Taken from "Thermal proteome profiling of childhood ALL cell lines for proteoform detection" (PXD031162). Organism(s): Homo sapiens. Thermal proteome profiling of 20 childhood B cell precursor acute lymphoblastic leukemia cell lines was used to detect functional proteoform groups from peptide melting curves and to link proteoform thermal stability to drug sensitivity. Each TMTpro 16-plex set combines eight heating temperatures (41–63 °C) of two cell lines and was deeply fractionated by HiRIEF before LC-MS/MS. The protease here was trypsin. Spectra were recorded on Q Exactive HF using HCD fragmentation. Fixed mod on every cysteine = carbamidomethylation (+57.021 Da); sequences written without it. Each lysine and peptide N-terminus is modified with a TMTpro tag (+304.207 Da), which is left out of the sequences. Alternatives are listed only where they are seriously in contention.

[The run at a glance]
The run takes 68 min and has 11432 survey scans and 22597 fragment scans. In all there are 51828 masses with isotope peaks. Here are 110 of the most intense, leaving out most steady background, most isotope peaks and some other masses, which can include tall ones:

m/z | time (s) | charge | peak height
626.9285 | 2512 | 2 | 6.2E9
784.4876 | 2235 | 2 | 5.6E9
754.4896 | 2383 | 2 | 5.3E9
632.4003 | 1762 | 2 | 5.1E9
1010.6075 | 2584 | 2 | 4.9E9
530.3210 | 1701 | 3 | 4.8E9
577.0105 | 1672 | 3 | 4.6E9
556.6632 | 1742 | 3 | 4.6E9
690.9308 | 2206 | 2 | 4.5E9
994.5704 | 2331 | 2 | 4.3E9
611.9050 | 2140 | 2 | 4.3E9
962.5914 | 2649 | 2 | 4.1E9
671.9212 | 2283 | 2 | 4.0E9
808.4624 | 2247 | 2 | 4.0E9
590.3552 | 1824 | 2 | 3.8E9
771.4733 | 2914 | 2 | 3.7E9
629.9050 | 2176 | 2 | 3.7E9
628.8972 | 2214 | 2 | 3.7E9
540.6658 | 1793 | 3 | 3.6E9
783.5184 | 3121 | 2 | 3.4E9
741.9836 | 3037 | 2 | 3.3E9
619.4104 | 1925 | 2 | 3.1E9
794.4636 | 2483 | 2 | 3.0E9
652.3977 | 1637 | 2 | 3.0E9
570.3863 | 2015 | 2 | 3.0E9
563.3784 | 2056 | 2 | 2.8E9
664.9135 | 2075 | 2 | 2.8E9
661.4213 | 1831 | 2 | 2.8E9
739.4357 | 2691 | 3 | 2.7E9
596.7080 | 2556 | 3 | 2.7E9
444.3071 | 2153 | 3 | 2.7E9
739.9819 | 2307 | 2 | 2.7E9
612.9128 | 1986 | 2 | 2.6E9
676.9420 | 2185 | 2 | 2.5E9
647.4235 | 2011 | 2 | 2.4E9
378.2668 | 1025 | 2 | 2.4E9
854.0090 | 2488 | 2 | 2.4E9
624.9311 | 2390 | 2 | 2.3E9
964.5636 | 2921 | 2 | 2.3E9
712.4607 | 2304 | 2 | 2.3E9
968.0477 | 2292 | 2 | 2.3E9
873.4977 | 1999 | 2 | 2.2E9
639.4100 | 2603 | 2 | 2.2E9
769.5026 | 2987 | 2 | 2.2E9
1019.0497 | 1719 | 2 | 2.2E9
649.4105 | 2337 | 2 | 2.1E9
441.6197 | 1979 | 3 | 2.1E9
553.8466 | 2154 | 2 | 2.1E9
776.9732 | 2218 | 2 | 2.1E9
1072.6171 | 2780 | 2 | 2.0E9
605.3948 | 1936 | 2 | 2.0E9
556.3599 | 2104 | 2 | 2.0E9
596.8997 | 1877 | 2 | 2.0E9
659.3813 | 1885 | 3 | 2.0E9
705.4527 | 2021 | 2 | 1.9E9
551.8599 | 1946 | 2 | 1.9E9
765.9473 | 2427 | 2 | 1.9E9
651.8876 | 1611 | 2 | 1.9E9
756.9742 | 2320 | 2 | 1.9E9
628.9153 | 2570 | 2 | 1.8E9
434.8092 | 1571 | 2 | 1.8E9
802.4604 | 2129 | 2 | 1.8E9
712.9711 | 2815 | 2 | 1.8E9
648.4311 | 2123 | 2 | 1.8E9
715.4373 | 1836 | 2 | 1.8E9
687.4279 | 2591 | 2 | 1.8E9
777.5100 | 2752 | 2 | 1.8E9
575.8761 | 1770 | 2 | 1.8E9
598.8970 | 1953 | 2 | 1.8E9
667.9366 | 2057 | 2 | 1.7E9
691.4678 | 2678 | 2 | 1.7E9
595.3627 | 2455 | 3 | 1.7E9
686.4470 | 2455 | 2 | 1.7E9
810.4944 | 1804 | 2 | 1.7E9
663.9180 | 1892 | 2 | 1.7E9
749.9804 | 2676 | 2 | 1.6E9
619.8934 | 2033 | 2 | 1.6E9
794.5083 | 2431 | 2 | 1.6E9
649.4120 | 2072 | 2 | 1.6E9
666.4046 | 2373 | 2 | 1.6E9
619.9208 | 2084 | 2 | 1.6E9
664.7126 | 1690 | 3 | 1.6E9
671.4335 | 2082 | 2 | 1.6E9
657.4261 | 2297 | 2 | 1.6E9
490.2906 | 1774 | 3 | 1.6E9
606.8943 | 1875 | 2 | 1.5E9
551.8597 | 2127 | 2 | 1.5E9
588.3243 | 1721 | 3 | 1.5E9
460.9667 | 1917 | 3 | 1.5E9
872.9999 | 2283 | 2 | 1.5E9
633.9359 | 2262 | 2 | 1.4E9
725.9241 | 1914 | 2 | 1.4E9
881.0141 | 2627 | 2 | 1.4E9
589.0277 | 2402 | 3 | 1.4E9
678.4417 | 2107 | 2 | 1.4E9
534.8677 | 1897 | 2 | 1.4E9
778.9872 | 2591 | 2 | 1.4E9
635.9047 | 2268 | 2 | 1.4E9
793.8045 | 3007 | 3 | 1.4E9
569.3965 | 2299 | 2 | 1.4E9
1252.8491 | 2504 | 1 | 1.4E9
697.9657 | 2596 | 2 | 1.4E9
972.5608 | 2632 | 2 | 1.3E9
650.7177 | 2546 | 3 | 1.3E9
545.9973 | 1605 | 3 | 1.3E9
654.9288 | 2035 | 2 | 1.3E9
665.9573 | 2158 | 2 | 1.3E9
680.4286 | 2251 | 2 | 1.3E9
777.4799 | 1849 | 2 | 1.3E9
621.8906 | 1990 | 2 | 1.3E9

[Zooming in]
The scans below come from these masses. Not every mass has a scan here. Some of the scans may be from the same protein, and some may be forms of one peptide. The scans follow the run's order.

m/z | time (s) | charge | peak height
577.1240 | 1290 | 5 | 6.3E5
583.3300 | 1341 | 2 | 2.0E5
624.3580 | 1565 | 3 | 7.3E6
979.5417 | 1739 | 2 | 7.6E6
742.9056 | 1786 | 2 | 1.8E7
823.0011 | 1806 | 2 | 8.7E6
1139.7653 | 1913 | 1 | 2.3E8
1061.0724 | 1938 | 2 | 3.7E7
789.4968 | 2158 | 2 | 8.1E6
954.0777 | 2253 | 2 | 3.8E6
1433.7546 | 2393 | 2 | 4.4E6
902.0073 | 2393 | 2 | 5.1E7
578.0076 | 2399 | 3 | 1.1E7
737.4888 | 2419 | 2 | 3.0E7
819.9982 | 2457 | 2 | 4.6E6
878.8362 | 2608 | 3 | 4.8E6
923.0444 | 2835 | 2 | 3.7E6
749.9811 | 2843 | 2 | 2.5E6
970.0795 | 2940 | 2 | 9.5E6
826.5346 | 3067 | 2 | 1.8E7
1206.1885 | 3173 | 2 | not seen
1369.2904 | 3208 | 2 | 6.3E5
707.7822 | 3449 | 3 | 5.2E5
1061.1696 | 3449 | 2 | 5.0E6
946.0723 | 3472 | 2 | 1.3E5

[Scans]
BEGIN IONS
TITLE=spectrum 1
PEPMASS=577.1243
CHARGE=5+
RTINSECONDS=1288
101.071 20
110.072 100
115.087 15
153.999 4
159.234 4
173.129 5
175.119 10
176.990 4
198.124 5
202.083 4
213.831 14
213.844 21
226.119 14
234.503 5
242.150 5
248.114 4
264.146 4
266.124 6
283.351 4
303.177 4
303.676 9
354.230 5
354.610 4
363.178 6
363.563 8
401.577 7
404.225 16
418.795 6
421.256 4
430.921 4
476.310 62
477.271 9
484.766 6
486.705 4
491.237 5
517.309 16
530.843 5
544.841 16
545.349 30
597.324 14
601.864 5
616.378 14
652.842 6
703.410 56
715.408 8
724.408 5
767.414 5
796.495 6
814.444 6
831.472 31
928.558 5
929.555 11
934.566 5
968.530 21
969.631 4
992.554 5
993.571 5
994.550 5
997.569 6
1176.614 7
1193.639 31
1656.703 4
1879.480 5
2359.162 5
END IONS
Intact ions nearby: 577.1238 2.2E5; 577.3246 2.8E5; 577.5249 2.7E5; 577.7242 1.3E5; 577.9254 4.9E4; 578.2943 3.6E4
First choice: KVDHNSASLQPQHQSVITQR
How sure: 0.99
Source protein: Zinc finger protein 608 (ZNF608, Q9ULD9)
Peak annotations:
110.072 immonium H
476.310 b3++
703.410 y6
1193.639 y10
831.472 y7
968.530 y8
101.071 immonium Q
544.841 b4++
517.309 y4
404.225 y3
616.378 y5
226.119 internal QP
597.324 y10++
175.119 y1
715.408 b8-H2O++
363.563 b4+++
401.577 b5+++
1176.614 y10-NH3
363.178 internal PQH
652.842 y11-NH3++
814.444 y7-NH3
484.766 y8++
418.795 b2++
266.124 internal QH
601.864 b5++
724.408 b8++
198.124 internal QP-CO
242.150 internal LQ
491.237 internal QPQH
202.083 internal NS
303.177 y2

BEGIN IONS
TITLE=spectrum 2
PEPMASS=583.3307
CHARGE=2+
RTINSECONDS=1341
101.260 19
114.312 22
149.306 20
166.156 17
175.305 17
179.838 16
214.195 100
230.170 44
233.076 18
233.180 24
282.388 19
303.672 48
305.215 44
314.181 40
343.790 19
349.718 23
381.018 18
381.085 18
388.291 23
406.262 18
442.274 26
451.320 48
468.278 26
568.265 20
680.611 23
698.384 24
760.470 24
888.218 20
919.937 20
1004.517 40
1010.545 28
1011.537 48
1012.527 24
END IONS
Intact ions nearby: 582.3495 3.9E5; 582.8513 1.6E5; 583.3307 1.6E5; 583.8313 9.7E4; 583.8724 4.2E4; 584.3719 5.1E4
First choice: none found

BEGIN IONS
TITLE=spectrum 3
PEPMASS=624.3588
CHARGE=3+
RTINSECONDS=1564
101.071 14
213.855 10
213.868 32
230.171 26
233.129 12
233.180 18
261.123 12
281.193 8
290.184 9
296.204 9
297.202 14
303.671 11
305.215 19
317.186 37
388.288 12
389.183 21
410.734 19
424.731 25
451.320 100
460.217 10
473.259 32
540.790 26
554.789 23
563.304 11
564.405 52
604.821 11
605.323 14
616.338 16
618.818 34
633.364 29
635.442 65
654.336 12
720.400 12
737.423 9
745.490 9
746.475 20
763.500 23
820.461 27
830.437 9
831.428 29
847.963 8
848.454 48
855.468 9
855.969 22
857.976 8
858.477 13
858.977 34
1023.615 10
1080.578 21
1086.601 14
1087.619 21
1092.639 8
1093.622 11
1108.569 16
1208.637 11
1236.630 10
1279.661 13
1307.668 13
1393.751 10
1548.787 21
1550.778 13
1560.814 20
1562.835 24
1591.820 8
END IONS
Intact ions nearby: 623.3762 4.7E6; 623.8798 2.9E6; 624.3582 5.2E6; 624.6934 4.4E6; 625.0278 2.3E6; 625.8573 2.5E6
First choice: RGDSQPYQALK
How sure: 0.99
Source protein: WW domain-containing adapter protein with coiled-coil (WAC, Q9BTA9)
Peak annotations:
451.320 y1
635.442 y3
564.405 y2
848.454 b5
317.186 b3++
618.818 b8++
473.259 b6++
831.428 b5-NH3
633.364 b3
820.461 a5
424.731 b5++
554.789 b7++
763.500 y4
389.183 internal QPY
1080.578 a7
746.475 y4-NH3
305.215 tag ion
616.338 b3-NH3
1108.569 b7
101.071 immonium Q
1307.668 b9
233.129 internal PY-CO
720.400 b4
654.336 b9++
261.123 internal PY
1208.637 a8
1023.615 y6
460.217 internal PYQA
1236.630 b8
745.490 y4-H2O
830.437 b5-H2O

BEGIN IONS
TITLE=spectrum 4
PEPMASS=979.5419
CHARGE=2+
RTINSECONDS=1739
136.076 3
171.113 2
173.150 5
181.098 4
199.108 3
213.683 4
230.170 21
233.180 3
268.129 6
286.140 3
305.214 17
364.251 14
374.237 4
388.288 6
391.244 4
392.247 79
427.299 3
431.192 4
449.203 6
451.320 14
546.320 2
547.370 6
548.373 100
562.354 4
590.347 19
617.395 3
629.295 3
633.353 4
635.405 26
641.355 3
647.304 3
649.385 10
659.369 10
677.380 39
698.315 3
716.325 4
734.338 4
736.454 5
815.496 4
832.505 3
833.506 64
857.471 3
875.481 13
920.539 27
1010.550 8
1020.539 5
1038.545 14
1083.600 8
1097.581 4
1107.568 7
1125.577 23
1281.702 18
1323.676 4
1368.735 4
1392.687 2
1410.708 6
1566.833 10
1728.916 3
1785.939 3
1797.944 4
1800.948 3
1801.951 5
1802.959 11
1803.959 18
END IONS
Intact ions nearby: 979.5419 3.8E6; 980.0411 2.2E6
First choice: SPTSPTYSPTSPK
How sure: 0.99
Source protein: DNA-directed RNA polymerase II subunit RPB1 (POLR2A, P24928)
Peak annotations:
548.373 y2
392.247 b1
833.506 y5
677.380 b4
920.539 y6
635.405 y3
1125.577 b8
590.347 b3
1281.702 y9
305.214 tag ion
364.251 a1
1038.545 b7
451.320 y1
875.481 b6
649.385 a4
659.369 b4-H2O
1566.833 y12
1010.550 a7
1083.600 y7
1107.568 b8-H2O
1410.708 b11
268.129 internal PTS-H2O
449.203 internal SPTY
736.454 y4
1020.539 b7-H2O
815.496 y5-H2O
1323.676 b10
1097.581 a8
1368.735 y10
562.354 a3
181.098 internal PT-H2O
857.471 b6-H2O
641.355 y9++
617.395 y3-H2O
199.108 internal PT
136.076 immonium Y
286.140 internal PTS
647.304 internal PTSPTY
171.113 internal PT-CO
1392.687 b11-H2O

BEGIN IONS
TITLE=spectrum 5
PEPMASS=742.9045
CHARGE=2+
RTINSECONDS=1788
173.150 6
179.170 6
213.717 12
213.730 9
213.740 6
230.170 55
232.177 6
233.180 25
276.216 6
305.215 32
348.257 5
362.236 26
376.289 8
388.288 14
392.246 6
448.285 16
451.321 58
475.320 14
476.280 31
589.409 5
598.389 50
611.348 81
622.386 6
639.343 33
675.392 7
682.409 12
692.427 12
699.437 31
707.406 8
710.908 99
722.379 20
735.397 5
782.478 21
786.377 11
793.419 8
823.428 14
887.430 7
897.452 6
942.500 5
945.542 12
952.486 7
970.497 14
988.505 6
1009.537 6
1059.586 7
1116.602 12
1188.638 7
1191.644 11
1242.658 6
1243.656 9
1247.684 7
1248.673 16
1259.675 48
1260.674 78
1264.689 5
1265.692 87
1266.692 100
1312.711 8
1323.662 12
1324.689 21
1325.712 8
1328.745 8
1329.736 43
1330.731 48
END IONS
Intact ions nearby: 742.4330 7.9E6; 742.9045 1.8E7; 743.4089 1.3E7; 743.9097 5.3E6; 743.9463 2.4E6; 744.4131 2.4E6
First choice: GNYM[Oxidation]TFK
How sure: 0.99
Source protein: ATP-binding cassette sub-family F member 1 (ABCF1, Q8NE71)
Peak annotations:
710.908 precursor-CH4SO++
611.348 a3
451.321 y1
598.389 y2
639.343 b3
305.215 tag ion
476.280 b2
699.437 y3
362.236 b1
782.478 y4-CH4SO
722.379 b4-CH4SO
448.285 a2
970.497 b6-CH4SO
823.428 b5-CH4SO
682.409 y3-NH3
945.542 y5-CH4SO
786.377 b4
1059.586 y6-CH4SO
887.430 b5
1009.537 y5

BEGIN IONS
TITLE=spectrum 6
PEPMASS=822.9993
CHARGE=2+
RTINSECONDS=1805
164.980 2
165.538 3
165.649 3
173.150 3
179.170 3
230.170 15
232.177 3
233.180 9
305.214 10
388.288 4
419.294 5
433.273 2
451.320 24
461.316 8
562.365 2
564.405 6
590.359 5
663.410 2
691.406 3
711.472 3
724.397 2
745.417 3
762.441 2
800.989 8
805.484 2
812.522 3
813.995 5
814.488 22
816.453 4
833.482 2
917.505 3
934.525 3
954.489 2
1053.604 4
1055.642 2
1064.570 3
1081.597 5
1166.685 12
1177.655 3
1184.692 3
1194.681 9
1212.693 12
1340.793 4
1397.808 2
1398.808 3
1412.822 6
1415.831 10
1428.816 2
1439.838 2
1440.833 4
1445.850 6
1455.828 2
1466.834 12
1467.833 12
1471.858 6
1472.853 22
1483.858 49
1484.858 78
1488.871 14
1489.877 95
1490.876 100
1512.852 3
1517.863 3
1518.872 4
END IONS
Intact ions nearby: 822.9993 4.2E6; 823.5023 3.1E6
First choice: RETAATFLK
How sure: 0.99
Source protein: Nuclear protein localization protein 4 homolog (NPLOC4, Q8TAT6)
Peak annotations:
451.320 y1
814.488 precursor-NH3++
1166.685 y8-H2O
305.214 tag ion
1194.681 b8
461.316 b1
564.405 y2
813.995 precursor-H2O++
590.359 b2
1081.597 b7
1053.604 a7
816.453 b5-NH3
812.522 y4
934.525 b6
745.417 b4-NH3
1064.570 b7-NH3
1177.655 b8-NH3
917.505 b6-NH3
711.472 y3
1184.692 y8
691.406 b3
562.365 a2
762.441 b4
833.482 b5
433.273 y5-H2O++
805.484 a5
1055.642 y7
663.410 a3

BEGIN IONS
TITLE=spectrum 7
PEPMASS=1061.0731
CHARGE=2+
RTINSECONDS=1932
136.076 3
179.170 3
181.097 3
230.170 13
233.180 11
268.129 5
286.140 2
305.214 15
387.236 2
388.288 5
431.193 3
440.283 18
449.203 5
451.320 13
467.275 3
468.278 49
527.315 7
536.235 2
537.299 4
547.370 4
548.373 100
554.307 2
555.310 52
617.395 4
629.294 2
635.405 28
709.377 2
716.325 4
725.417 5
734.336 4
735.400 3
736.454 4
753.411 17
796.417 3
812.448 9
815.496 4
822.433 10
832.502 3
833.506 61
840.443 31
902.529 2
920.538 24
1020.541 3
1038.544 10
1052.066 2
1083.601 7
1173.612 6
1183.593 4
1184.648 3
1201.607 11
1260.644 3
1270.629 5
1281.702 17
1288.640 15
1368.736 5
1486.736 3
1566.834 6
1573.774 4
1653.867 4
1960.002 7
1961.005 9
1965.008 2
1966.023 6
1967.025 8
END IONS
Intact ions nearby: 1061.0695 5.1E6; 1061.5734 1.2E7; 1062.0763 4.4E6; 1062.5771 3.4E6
Compared with scan 4, this peptide measures about 163.06 Da heavier. The peaks in common include that scan's y3, y4, y5, y6, y7, y9, y10 and y12. Moved by the same mass: that scan's b1 to 555.310 (b2 here), b3 to 753.411 (b4 here), b4 to 840.443 (b5 here), b6 to 1038.544 (b7 here), b7 to 1201.607 (b8 here).
First choice: YSPTSPTYSPTSPK
How sure: 0.99
Source protein: DNA-directed RNA polymerase II subunit RPB1 (POLR2A, P24928)
Peak annotations:
548.373 y2
833.506 y5
555.310 b2
468.278 b1
840.443 b5
635.405 y3
920.538 y6
440.283 a1
753.411 b4
1281.702 y9
305.214 tag ion
1288.640 b9
451.320 y1
1201.607 b8
1038.544 b7
822.433 b5-H2O
812.448 a5
1083.601 y7
527.315 a2
1566.834 y12
1173.612 a8
1270.629 b9-H2O
268.129 internal SPT-H2O
725.417 a4
449.203 internal SPTY
1368.736 y10
617.395 y3-H2O
537.299 b2-H2O
736.454 y4
1183.593 b8-H2O
815.496 y5-H2O
1653.867 y13
1573.774 b12
1260.644 a9
1020.541 b7-H2O
1486.736 b11
735.400 y11++
1184.648 y8
136.076 immonium Y
1052.066 precursor-H2O++
286.140 internal SPT
902.529 y6-H2O

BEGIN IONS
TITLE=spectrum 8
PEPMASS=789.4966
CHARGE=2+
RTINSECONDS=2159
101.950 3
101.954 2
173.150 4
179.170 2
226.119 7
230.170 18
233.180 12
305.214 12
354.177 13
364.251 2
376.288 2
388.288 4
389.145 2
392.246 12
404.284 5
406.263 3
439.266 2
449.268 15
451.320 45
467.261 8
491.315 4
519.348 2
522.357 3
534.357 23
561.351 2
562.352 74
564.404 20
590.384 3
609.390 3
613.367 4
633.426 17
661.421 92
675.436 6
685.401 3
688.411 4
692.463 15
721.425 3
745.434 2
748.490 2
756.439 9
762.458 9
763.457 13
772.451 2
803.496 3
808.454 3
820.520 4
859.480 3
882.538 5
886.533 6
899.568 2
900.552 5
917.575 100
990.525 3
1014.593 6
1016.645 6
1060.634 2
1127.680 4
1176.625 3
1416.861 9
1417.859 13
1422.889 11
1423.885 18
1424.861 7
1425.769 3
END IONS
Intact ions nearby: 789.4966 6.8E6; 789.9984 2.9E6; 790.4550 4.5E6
First choice: SGLVPQQIK
How sure: 0.99
Source protein: Vigilin (HDLBP, Q00341)
Peak annotations:
917.575 y5
661.421 b4
562.352 b3
451.320 y1
534.357 a3
564.404 y2
633.426 a4
692.463 y3
449.268 b2
354.177 internal PQQ
392.246 b1
305.214 tag ion
467.261 internal PQQI
226.119 internal PQ
1016.645 y6
1014.593 b7
886.533 b6
675.436 y3-NH3
900.552 y5-NH3
1127.680 b8
820.520 y4
803.496 y4-NH3
364.251 a1

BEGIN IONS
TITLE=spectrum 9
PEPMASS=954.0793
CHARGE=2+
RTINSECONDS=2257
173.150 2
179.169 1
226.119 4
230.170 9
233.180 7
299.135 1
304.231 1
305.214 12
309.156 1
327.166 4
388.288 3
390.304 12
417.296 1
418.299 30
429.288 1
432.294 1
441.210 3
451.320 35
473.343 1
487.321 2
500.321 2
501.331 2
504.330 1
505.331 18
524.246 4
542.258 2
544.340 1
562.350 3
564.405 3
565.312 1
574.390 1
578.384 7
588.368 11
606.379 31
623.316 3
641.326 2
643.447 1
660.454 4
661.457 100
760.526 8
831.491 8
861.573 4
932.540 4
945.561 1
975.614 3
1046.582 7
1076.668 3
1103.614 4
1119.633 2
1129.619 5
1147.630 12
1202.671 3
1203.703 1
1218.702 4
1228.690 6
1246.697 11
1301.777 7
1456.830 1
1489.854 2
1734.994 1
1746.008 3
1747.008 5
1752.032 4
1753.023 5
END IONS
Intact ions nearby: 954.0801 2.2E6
First choice: ISTPQTNTVPIK
How sure: 0.99
Source protein: WW domain-containing adapter protein with coiled-coil (WAC, Q9BTA9)
Peak annotations:
661.457 y3
451.320 y1
606.379 b3
418.299 b1
505.331 b2
390.304 a1
305.214 tag ion
1147.630 b8
1246.697 b9
588.368 b3-H2O
831.491 b5
760.526 y4
578.384 a3
1046.582 b7
1301.777 y9
1228.690 b9-H2O
1129.619 b8-H2O
932.540 b6
1218.702 a9
226.119 internal PQ
861.573 y5
327.166 internal TPQ
975.614 y6
1076.668 y7
441.210 internal PQTN
564.405 y2
487.321 b2-H2O
641.326 internal PQTNTV
542.258 internal PQTNT
1489.854 y11
1119.633 a8
1456.830 b11
643.447 y3-H2O
945.561 precursor-NH3++
309.156 internal TPQ-H2O

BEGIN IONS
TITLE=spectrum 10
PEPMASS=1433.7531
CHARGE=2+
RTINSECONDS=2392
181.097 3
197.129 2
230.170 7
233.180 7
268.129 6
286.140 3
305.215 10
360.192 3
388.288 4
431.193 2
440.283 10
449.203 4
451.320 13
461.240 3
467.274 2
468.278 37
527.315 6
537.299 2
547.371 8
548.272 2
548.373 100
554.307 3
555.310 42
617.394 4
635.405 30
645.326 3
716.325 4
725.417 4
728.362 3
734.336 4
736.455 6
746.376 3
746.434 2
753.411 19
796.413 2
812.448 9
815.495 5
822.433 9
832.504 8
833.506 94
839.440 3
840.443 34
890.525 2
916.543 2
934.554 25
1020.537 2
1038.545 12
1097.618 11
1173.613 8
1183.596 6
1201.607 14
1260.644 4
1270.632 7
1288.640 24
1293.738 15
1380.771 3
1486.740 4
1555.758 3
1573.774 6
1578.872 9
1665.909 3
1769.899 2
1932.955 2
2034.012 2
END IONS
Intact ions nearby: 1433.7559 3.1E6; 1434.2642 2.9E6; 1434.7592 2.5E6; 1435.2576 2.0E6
First choice: YSPTSPTYSPTSPVYTPTSPK
How sure: 0.99
Source protein: DNA-directed RNA polymerase II subunit RPB1 (POLR2A, P24928)
Peak annotations:
548.373 y2
833.506 y5
555.310 b2
468.278 b1
840.443 b5
635.405 y3
934.554 y6
1288.640 b9
753.411 b4
1293.738 y9
1201.607 b8
451.320 y1
1038.545 b7
1097.618 y7
305.215 tag ion
440.283 a1
822.433 b5-H2O
1578.872 y12
812.448 a5
1173.613 a8
1270.632 b9-H2O
268.129 internal SPT-H2O
1183.596 b8-H2O
1573.774 b12
736.455 y4
527.315 a2
815.495 y5-H2O
617.394 y3-H2O
1260.644 a9
449.203 internal SPTY
725.417 a4
1486.740 b11
1665.909 y13
1555.758 b12-H2O
1380.771 y10
286.140 internal SPT
461.240 internal PVYT
645.326 internal PTSPVY
360.192 internal PVY
197.129 internal PV
1020.537 b7-H2O
537.299 b2-H2O
1932.955 b15
1769.899 b14
916.543 y6-H2O
2034.012 b16

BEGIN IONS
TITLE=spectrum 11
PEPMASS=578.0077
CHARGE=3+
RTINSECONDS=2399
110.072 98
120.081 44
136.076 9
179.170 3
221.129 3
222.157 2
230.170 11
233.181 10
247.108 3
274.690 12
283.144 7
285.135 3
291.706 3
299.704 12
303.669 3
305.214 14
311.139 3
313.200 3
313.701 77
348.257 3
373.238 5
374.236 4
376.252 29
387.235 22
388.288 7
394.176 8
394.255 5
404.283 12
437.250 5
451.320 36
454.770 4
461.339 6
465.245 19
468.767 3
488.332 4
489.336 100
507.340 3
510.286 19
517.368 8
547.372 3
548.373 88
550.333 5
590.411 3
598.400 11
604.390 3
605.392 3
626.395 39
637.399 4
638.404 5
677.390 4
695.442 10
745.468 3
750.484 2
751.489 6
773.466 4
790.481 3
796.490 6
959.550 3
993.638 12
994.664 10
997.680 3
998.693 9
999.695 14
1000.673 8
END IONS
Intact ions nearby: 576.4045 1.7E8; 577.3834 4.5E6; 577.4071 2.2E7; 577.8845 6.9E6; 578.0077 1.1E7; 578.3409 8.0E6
First choice: ALHFYTFPK
How sure: 0.99
Source protein: THAP domain-containing protein 11 (THAP11, Q96EK4)
Peak annotations:
489.336 b2
110.072 immonium H
548.373 y2
313.701 b3++
120.081 immonium F
626.395 b3
451.320 y1
376.252 b1
387.235 b4++
510.286 b6-H2O++
305.214 tag ion
274.690 y2++
598.400 a3
695.442 y3
136.076 immonium Y
283.144 internal FY-CO
796.490 y4
461.339 a2
773.466 b4
348.257 a1
468.767 b5++
311.139 internal FY
745.468 a4
959.550 y5
285.135 internal HF

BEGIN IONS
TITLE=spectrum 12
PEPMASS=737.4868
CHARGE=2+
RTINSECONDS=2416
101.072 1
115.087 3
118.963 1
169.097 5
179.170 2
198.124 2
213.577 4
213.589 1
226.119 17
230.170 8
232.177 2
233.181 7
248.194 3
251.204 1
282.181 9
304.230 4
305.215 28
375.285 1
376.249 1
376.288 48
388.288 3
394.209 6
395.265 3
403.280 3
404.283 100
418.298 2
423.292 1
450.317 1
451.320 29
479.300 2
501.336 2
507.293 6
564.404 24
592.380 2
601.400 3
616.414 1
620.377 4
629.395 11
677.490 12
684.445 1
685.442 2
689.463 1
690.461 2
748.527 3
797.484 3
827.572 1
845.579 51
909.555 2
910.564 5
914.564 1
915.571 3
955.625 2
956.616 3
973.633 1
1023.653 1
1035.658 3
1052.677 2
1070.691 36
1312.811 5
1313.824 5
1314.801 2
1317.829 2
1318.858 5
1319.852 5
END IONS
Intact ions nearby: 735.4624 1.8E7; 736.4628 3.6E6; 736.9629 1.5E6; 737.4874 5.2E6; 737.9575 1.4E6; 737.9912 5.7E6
First choice: VPQPAILK
How sure: 0.99
Source protein: DNA-directed RNA polymerase II subunit RPB1 (POLR2A, P24928)
Peak annotations:
404.283 b1
845.579 y5
376.288 a1
1070.691 y7
451.320 y1
305.215 tag ion
564.404 y2
226.119 internal PQ
677.490 y3
629.395 b3
282.181 internal PAI
394.209 internal PQPA
507.293 internal PQPAI
169.097 internal PA
910.564 b6
620.377 internal PQPAIL
601.400 a3
956.616 y6-NH3
748.527 y4
395.265 internal PAIL
797.484 b5
198.124 internal PQ-CO
501.336 b2
423.292 y5++
101.072 immonium Q
1023.653 b7
973.633 y6

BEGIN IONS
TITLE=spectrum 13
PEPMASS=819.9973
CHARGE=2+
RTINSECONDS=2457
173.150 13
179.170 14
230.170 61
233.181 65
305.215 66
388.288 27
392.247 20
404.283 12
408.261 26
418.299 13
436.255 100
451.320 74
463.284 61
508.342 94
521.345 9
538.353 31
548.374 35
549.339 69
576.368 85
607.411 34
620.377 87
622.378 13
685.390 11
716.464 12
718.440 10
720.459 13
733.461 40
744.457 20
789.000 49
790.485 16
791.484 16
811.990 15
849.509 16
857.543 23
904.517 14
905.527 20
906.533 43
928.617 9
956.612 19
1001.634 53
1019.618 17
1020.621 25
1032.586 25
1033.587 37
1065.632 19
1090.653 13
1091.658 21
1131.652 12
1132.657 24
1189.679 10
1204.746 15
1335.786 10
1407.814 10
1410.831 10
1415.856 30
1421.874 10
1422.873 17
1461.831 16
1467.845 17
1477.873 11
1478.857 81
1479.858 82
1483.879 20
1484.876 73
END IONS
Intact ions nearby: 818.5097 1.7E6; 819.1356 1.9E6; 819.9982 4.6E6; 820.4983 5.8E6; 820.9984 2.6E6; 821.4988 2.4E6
First choice: MLALGNQVGK
How sure: 0.99
Source protein: Polycomb protein EED (EED, O75530)
Peak annotations:
436.255 b1
508.342 y2
620.377 b3
451.320 y1
549.339 b2
305.215 tag ion
906.533 y6
733.461 b4
607.411 y3
408.261 a1
1032.586 b7
1019.618 y7
790.485 b5
849.509 y5
904.517 b6
1090.653 y8
1131.652 b8
718.440 y4-NH3
521.345 a2

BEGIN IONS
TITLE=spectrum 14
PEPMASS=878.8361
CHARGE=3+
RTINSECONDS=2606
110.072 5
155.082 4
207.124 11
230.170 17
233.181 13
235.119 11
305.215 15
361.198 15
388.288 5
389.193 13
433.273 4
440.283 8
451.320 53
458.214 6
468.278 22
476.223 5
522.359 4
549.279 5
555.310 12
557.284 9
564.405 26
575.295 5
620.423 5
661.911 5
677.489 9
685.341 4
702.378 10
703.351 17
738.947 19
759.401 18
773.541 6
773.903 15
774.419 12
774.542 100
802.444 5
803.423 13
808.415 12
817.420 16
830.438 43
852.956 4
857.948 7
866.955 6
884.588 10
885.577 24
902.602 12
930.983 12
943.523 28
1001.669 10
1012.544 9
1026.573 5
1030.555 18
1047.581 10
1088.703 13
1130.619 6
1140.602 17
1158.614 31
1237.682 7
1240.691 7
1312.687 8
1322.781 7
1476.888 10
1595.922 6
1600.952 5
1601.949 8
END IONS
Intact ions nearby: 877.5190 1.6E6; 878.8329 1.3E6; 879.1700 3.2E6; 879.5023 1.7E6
First choice: YSFGALSQPGPHSVQPLLK
How sure: 0.99
Source protein: Transcription initiation factor TFIID subunit 1-like (TAF1L, Q8IZX4) (or a close relative)
Peak annotations:
774.542 y4
451.320 y1
830.438 b5
1158.614 b8
943.523 b6
564.405 y2
885.577 y5-NH3
468.278 b1
738.947 y11++
1030.555 b7
759.401 b4
1140.602 b8-H2O
817.420 b13++
773.903 b12++
305.215 tag ion
1088.703 y7
389.193 internal PGPH
808.415 b13-H2O++
930.983 b15++
555.310 b2
902.602 y5
207.124 internal PH-CO
235.119 internal PH
702.378 b3
1476.888 y11
1001.669 y6
1012.544 b7-H2O
677.489 y3
440.283 a1
1312.687 b10
857.948 b14-H2O++
1130.619 a8
866.955 b14++
476.223 internal PGPHS
549.279 internal PHSVQ
802.444 a5
575.295 internal PGPHSV
110.072 immonium H
661.911 y9++
155.082 internal PG

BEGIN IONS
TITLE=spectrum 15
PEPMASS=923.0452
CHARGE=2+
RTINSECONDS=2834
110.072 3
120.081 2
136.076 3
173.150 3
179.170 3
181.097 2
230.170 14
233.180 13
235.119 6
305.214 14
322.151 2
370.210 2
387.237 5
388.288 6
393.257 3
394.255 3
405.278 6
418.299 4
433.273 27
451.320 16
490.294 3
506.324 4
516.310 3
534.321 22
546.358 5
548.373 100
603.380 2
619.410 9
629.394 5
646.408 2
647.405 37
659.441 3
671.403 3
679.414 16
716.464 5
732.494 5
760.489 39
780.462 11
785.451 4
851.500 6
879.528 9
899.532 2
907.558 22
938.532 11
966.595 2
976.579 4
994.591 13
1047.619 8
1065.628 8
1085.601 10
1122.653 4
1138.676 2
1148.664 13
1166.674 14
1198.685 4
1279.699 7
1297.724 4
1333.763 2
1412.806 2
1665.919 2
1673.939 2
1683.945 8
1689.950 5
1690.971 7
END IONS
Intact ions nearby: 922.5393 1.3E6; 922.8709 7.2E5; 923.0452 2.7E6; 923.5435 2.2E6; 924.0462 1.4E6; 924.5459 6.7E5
First choice: QTLLFSATMPK
How sure: 0.99
Source protein: Probable ATP-dependent RNA helicase DDX41 (DDX41, Q9UJV9)
Peak annotations:
548.373 y2
760.489 b4
647.405 b3
433.273 b1
534.321 b2
907.558 b5
451.320 y1
679.414 y3
305.214 tag ion
1166.674 b8
1148.664 b8-H2O
994.591 b6
938.532 y6
780.462 y4
1085.601 y7
619.410 a3
1065.628 b7
1047.619 b7-H2O
1279.699 b9-H2O
405.278 a1
851.500 y5
732.494 a4
629.394 b3-H2O
506.324 a2
1198.685 y8
976.579 b6-H2O
1297.724 b9
516.310 b2-H2O
1412.806 y10
966.595 a6
1138.676 a8
120.081 immonium F

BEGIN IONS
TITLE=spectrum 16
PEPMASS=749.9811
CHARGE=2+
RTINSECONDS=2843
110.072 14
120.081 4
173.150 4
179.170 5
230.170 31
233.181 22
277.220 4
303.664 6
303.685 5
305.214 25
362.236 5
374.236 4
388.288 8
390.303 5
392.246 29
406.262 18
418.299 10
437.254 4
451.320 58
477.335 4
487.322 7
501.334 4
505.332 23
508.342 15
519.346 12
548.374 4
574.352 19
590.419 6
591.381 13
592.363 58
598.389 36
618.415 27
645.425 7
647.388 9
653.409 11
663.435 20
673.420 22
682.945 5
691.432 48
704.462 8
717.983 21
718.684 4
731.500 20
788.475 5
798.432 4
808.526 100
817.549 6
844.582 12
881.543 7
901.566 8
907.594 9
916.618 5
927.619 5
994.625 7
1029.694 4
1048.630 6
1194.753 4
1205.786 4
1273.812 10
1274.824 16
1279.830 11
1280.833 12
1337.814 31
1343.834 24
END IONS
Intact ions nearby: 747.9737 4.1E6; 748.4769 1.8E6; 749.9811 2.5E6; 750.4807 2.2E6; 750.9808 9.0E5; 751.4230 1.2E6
First choice: SISVPIFK
How sure: 0.99
Source protein: Vigilin (HDLBP, Q00341)
Peak annotations:
808.526 y4
451.320 y1
592.363 b3
691.432 b4
598.389 y2
392.246 b1
305.214 tag ion
505.332 b2
673.420 b4-H2O
663.435 a4
574.352 b3-H2O
907.594 y5
901.566 b6
994.625 y6
487.322 b2-H2O
1048.630 b7
477.335 a2
120.081 immonium F

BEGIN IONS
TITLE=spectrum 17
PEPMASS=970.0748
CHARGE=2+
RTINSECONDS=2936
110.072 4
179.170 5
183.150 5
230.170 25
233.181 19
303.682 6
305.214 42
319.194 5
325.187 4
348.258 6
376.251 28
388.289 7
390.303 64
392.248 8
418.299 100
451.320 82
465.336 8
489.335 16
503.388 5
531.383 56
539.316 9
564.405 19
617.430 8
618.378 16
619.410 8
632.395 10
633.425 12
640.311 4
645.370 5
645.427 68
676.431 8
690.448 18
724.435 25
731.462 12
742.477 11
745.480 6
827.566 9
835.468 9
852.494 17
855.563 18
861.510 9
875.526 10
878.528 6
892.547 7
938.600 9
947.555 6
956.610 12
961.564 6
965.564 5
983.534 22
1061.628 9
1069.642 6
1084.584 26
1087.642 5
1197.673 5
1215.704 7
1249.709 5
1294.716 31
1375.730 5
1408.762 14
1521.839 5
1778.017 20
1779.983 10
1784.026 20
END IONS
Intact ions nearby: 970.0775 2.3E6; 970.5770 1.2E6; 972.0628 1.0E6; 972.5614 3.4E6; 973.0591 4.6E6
First choice: IINPITMQCIK
How sure: 0.99
Source protein: Polycomb protein EED (EED, O75530)
Peak annotations:
418.299 b1
451.320 y1
645.427 b3
390.303 a1
531.383 b2
305.214 tag ion
1294.716 y8
1084.584 y6
724.435 y3
983.534 y5
564.405 y2
855.563 b5
852.494 y4
1408.762 y9
956.610 b6
742.477 b4
835.468 y4-NH3
938.600 b6-H2O
827.566 a5
617.430 a3
1215.704 b8
1069.642 b7-H2O
961.564 precursor-NH3++
503.388 a2
1087.642 b7
1197.673 y7
1521.839 y10
1375.730 b9
325.187 internal INP

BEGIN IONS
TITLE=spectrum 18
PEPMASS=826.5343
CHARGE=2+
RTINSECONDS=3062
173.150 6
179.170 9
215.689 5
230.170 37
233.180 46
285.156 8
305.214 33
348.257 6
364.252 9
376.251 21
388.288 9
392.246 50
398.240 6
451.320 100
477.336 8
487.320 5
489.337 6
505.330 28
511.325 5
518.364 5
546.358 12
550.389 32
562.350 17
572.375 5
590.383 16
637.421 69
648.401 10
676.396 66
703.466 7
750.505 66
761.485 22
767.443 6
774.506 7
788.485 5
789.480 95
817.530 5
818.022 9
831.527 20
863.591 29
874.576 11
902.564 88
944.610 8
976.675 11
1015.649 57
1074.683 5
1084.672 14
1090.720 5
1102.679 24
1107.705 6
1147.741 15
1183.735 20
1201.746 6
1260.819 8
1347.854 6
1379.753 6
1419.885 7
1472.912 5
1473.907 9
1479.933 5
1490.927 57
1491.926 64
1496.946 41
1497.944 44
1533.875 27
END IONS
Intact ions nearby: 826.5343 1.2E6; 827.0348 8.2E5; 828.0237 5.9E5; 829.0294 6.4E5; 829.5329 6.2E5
First choice: SLGNLILSVK
How sure: 0.99
Source protein: Rap1 GTPase-activating protein 2 (RAP1GAP2, Q684P5)
Peak annotations:
451.320 y1
789.480 b5
902.564 b6
637.421 y3
676.396 b4
750.505 y4
1015.649 b7
392.246 b1
305.214 tag ion
550.389 y2
863.591 y5
505.330 b2
1102.679 b8
761.485 a5
1183.735 b9-H2O
562.350 b3
1147.741 y8
1084.672 b8-H2O
976.675 y6
648.401 a4
818.022 precursor-NH3++
364.252 a1
477.336 a2
1260.819 y9
285.156 internal LGN
398.240 internal LGNL
1201.746 b9
487.320 b2-H2O
1090.720 y7
817.530 precursor-H2O++
1074.683 a8

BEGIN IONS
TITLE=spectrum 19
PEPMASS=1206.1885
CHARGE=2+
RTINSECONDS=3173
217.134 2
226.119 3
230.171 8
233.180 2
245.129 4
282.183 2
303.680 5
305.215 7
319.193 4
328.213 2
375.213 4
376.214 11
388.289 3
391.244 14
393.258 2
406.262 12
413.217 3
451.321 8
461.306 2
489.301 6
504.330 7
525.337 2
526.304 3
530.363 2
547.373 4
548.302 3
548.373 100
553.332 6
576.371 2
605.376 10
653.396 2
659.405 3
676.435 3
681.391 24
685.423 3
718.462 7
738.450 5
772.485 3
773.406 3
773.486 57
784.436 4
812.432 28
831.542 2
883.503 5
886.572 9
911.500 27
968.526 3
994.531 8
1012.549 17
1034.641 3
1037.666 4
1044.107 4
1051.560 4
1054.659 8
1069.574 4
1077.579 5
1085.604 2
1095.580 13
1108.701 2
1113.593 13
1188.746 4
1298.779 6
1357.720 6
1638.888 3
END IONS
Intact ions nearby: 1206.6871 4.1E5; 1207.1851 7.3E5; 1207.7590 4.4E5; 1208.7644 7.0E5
First choice: TFQMVTTPFPALPQPK
How sure: 0.99
Source protein: BRD4-interacting chromatin-remodeling complex-associated protein (BICRA, Q9NZM4)
Peak annotations:
548.373 y2
773.486 y4
812.432 b4
911.500 b5
681.391 b3
1012.549 b6
1095.580 b7-H2O
1113.593 b7
406.262 b1
886.572 y5
994.531 b6-H2O
451.321 y1
1054.659 y7
305.215 tag ion
1298.779 y9
553.332 b2
1357.720 b9
883.503 a5
245.129 internal PF
784.436 a4
226.119 internal PQ
526.304 internal PFPAL
659.405 y3-NH3
413.217 internal PFPA
1638.888 b12
676.435 y3
282.183 internal PAL
653.396 a3
525.337 a2
530.363 y2-H2O
1085.604 a7
217.134 internal PF-CO

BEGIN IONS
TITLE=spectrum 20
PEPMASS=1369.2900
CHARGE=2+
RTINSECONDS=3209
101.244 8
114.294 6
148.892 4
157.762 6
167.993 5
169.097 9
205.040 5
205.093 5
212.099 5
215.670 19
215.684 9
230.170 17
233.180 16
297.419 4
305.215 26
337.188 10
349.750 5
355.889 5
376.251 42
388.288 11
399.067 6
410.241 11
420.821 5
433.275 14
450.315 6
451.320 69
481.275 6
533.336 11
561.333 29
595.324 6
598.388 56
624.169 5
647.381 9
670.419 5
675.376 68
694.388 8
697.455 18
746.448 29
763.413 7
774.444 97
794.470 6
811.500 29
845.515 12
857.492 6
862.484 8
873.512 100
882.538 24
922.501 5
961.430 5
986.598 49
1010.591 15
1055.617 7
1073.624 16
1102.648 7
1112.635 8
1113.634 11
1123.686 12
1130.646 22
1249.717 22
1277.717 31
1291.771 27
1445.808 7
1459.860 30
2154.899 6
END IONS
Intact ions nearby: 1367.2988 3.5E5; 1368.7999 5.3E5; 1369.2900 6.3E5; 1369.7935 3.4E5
First choice: AGQNVVLSGFPAPALQANVFK isolated at M+1
How sure: 0.99
Source protein: BRD4-interacting chromatin-remodeling complex-associated protein (BICRA, Q9NZM4)
Peak annotations:
873.512 b6
774.444 b5
451.320 y1
675.376 b4
598.388 y2
986.598 b7
376.251 b1
1277.717 b10
1459.860 y11
746.448 a5
561.333 b3
811.500 y4
1291.771 y9
305.215 tag ion
882.538 y5
1130.646 b9
1249.717 a10
697.455 y3
1073.624 b8
1010.591 y6
433.275 b2
1123.686 y7
845.515 a6
533.336 a3
410.241 internal PALQ
1113.634 b9-H2O M+1
337.188 internal PAPA
647.381 a4
169.097 internal PA
1112.635 b9-H2O
1102.648 a9
1445.808 b12
1055.617 b8-H2O
481.275 internal PALQA
794.470 y4-NH3
595.324 internal PALQAN

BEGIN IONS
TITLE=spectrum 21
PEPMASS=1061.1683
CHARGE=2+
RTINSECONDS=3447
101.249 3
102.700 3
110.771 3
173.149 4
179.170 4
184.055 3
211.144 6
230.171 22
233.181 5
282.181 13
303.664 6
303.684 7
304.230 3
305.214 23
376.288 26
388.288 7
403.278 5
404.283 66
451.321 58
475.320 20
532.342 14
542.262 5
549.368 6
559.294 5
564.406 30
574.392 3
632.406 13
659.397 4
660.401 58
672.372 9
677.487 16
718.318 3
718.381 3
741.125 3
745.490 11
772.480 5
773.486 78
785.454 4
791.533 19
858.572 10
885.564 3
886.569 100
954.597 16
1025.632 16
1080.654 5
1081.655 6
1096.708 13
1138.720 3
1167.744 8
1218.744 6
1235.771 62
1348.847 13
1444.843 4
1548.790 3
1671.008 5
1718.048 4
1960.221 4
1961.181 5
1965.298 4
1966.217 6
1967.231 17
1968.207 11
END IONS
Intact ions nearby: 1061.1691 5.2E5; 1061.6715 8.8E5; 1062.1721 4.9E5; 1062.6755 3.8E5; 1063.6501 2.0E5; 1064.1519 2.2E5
First choice: VAGQLLPLAYNLLK
How sure: 0.99
Source protein: Putative histone PARylation factor 1-like (A8MVJ9) (or a close relative)
Peak annotations:
886.569 b6
773.486 b5
404.283 b1
1235.771 y8
660.401 b4
451.321 y1
564.406 y2
376.288 a1
305.214 tag ion
475.320 b2
791.533 y4
1025.632 y6
677.487 y3
954.597 y5
532.342 b3
1348.847 y9
632.406 a4
1096.708 b8
282.181 internal PLA
745.490 a5
858.572 a6
672.372 internal PLAYNL
1167.744 b9
1218.744 y8-NH3
211.144 internal LP
1671.008 b13
1444.843 b11
1718.048 y13
1138.720 y7

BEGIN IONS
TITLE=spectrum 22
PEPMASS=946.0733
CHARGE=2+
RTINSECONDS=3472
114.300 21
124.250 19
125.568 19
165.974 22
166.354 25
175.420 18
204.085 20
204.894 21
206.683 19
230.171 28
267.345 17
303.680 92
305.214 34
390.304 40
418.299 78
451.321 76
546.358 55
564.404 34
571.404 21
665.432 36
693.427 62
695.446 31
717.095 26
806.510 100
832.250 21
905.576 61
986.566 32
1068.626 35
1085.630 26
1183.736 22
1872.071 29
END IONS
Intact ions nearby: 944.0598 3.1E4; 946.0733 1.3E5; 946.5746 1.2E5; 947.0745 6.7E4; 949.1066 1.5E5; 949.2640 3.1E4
First choice: IQFLVYQMLK
How sure: 0.99
Source protein: Mitogen-activated protein kinase 12 (MAPK12, P53778)
Peak annotations:
806.510 b4
418.299 b1
451.321 y1
693.427 b3
905.576 b5
546.358 b2
390.304 a1
665.432 a3
305.214 tag ion
564.404 y2
986.566 y5
695.446 y3
1085.630 y6

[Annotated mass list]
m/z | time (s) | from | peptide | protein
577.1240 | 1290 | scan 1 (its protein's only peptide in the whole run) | KVDHNSASLQPQHQSVITQR | ZNF608 (rests on one peptide)
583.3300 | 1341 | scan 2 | unknown | -
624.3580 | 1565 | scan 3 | RGDSQPYQALK | WAC
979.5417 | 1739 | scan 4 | SPTSPTYSPTSPK | POLR2A
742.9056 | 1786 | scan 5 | GNYM[Oxidation]TFK | ABCF1
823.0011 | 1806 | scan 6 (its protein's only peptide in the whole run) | RETAATFLK | NPLOC4 (rests on one peptide)
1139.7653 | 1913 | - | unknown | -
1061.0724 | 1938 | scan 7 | YSPTSPTYSPTSPK | POLR2A
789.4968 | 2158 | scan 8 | SGLVPQQIK | HDLBP
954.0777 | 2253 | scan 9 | ISTPQTNTVPIK | WAC
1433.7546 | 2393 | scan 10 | YSPTSPTYSPTSPVYTPTSPK | POLR2A
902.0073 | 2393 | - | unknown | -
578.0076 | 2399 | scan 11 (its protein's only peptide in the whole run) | ALHFYTFPK | THAP11 (rests on one peptide)
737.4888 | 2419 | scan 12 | VPQPAILK | POLR2A
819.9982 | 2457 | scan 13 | MLALGNQVGK | EED
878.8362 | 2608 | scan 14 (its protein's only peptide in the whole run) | YSFGALSQPGPHSVQPLLK | TAF1L (or a close relative) (rests on one peptide)
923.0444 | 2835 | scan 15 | QTLLFSATMPK | DDX41
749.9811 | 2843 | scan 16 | SISVPIFK | HDLBP
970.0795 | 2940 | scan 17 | IINPITMQCIK | EED
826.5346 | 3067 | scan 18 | SLGNLILSVK | RAP1GAP2
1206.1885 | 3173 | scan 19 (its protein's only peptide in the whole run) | TFQMVTTPFPALPQPK | BICRA (rests on one peptide)
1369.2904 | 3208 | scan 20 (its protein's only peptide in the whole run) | AGQNVVLSGFPAPALQANVFK isolated at M+1 | BICRA (rests on one peptide)
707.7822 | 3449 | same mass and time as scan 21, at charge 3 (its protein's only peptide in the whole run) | VAGQLLPLAYNLLK | Putative histone PARylation factor 1-like (A8MVJ9) (or a close relative) (rests on one peptide)
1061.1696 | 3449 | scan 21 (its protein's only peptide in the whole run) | VAGQLLPLAYNLLK | Putative histone PARylation factor 1-like (A8MVJ9) (or a close relative) (rests on one peptide)
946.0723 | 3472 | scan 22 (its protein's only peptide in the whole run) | IQFLVYQMLK | MAPK12 (rests on one peptide)

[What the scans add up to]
- Scans 3 and 9: 2 peptides of WW domain-containing adapter protein with coiled-coil (WAC, Q9BTA9). These scans cover residues 19-29 and 455-466 of its 647 residues.
- Scans 4, 7, 10 and 12: 4 peptides of DNA-directed RNA polymerase II subunit RPB1 (POLR2A, P24928). These scans cover residues 574-581 and 1888-1922 of its 1970 residues.
- Scans 8 and 16: 2 peptides of Vigilin (HDLBP, Q00341). These scans cover residues 17-25 and 583-590 of its 1268 residues.
- Scans 13 and 17: 2 peptides of Polycomb protein EED (EED, O75530). These scans cover residues 174-184 and 376-385 of its 441 residues.
- Scans 19 and 20: 2 peptides of BRD4-interacting chromatin-remodeling complex-associated protein (BICRA, Q9NZM4). These scans cover residues 405-425 and 942-957 of its 1560 residues.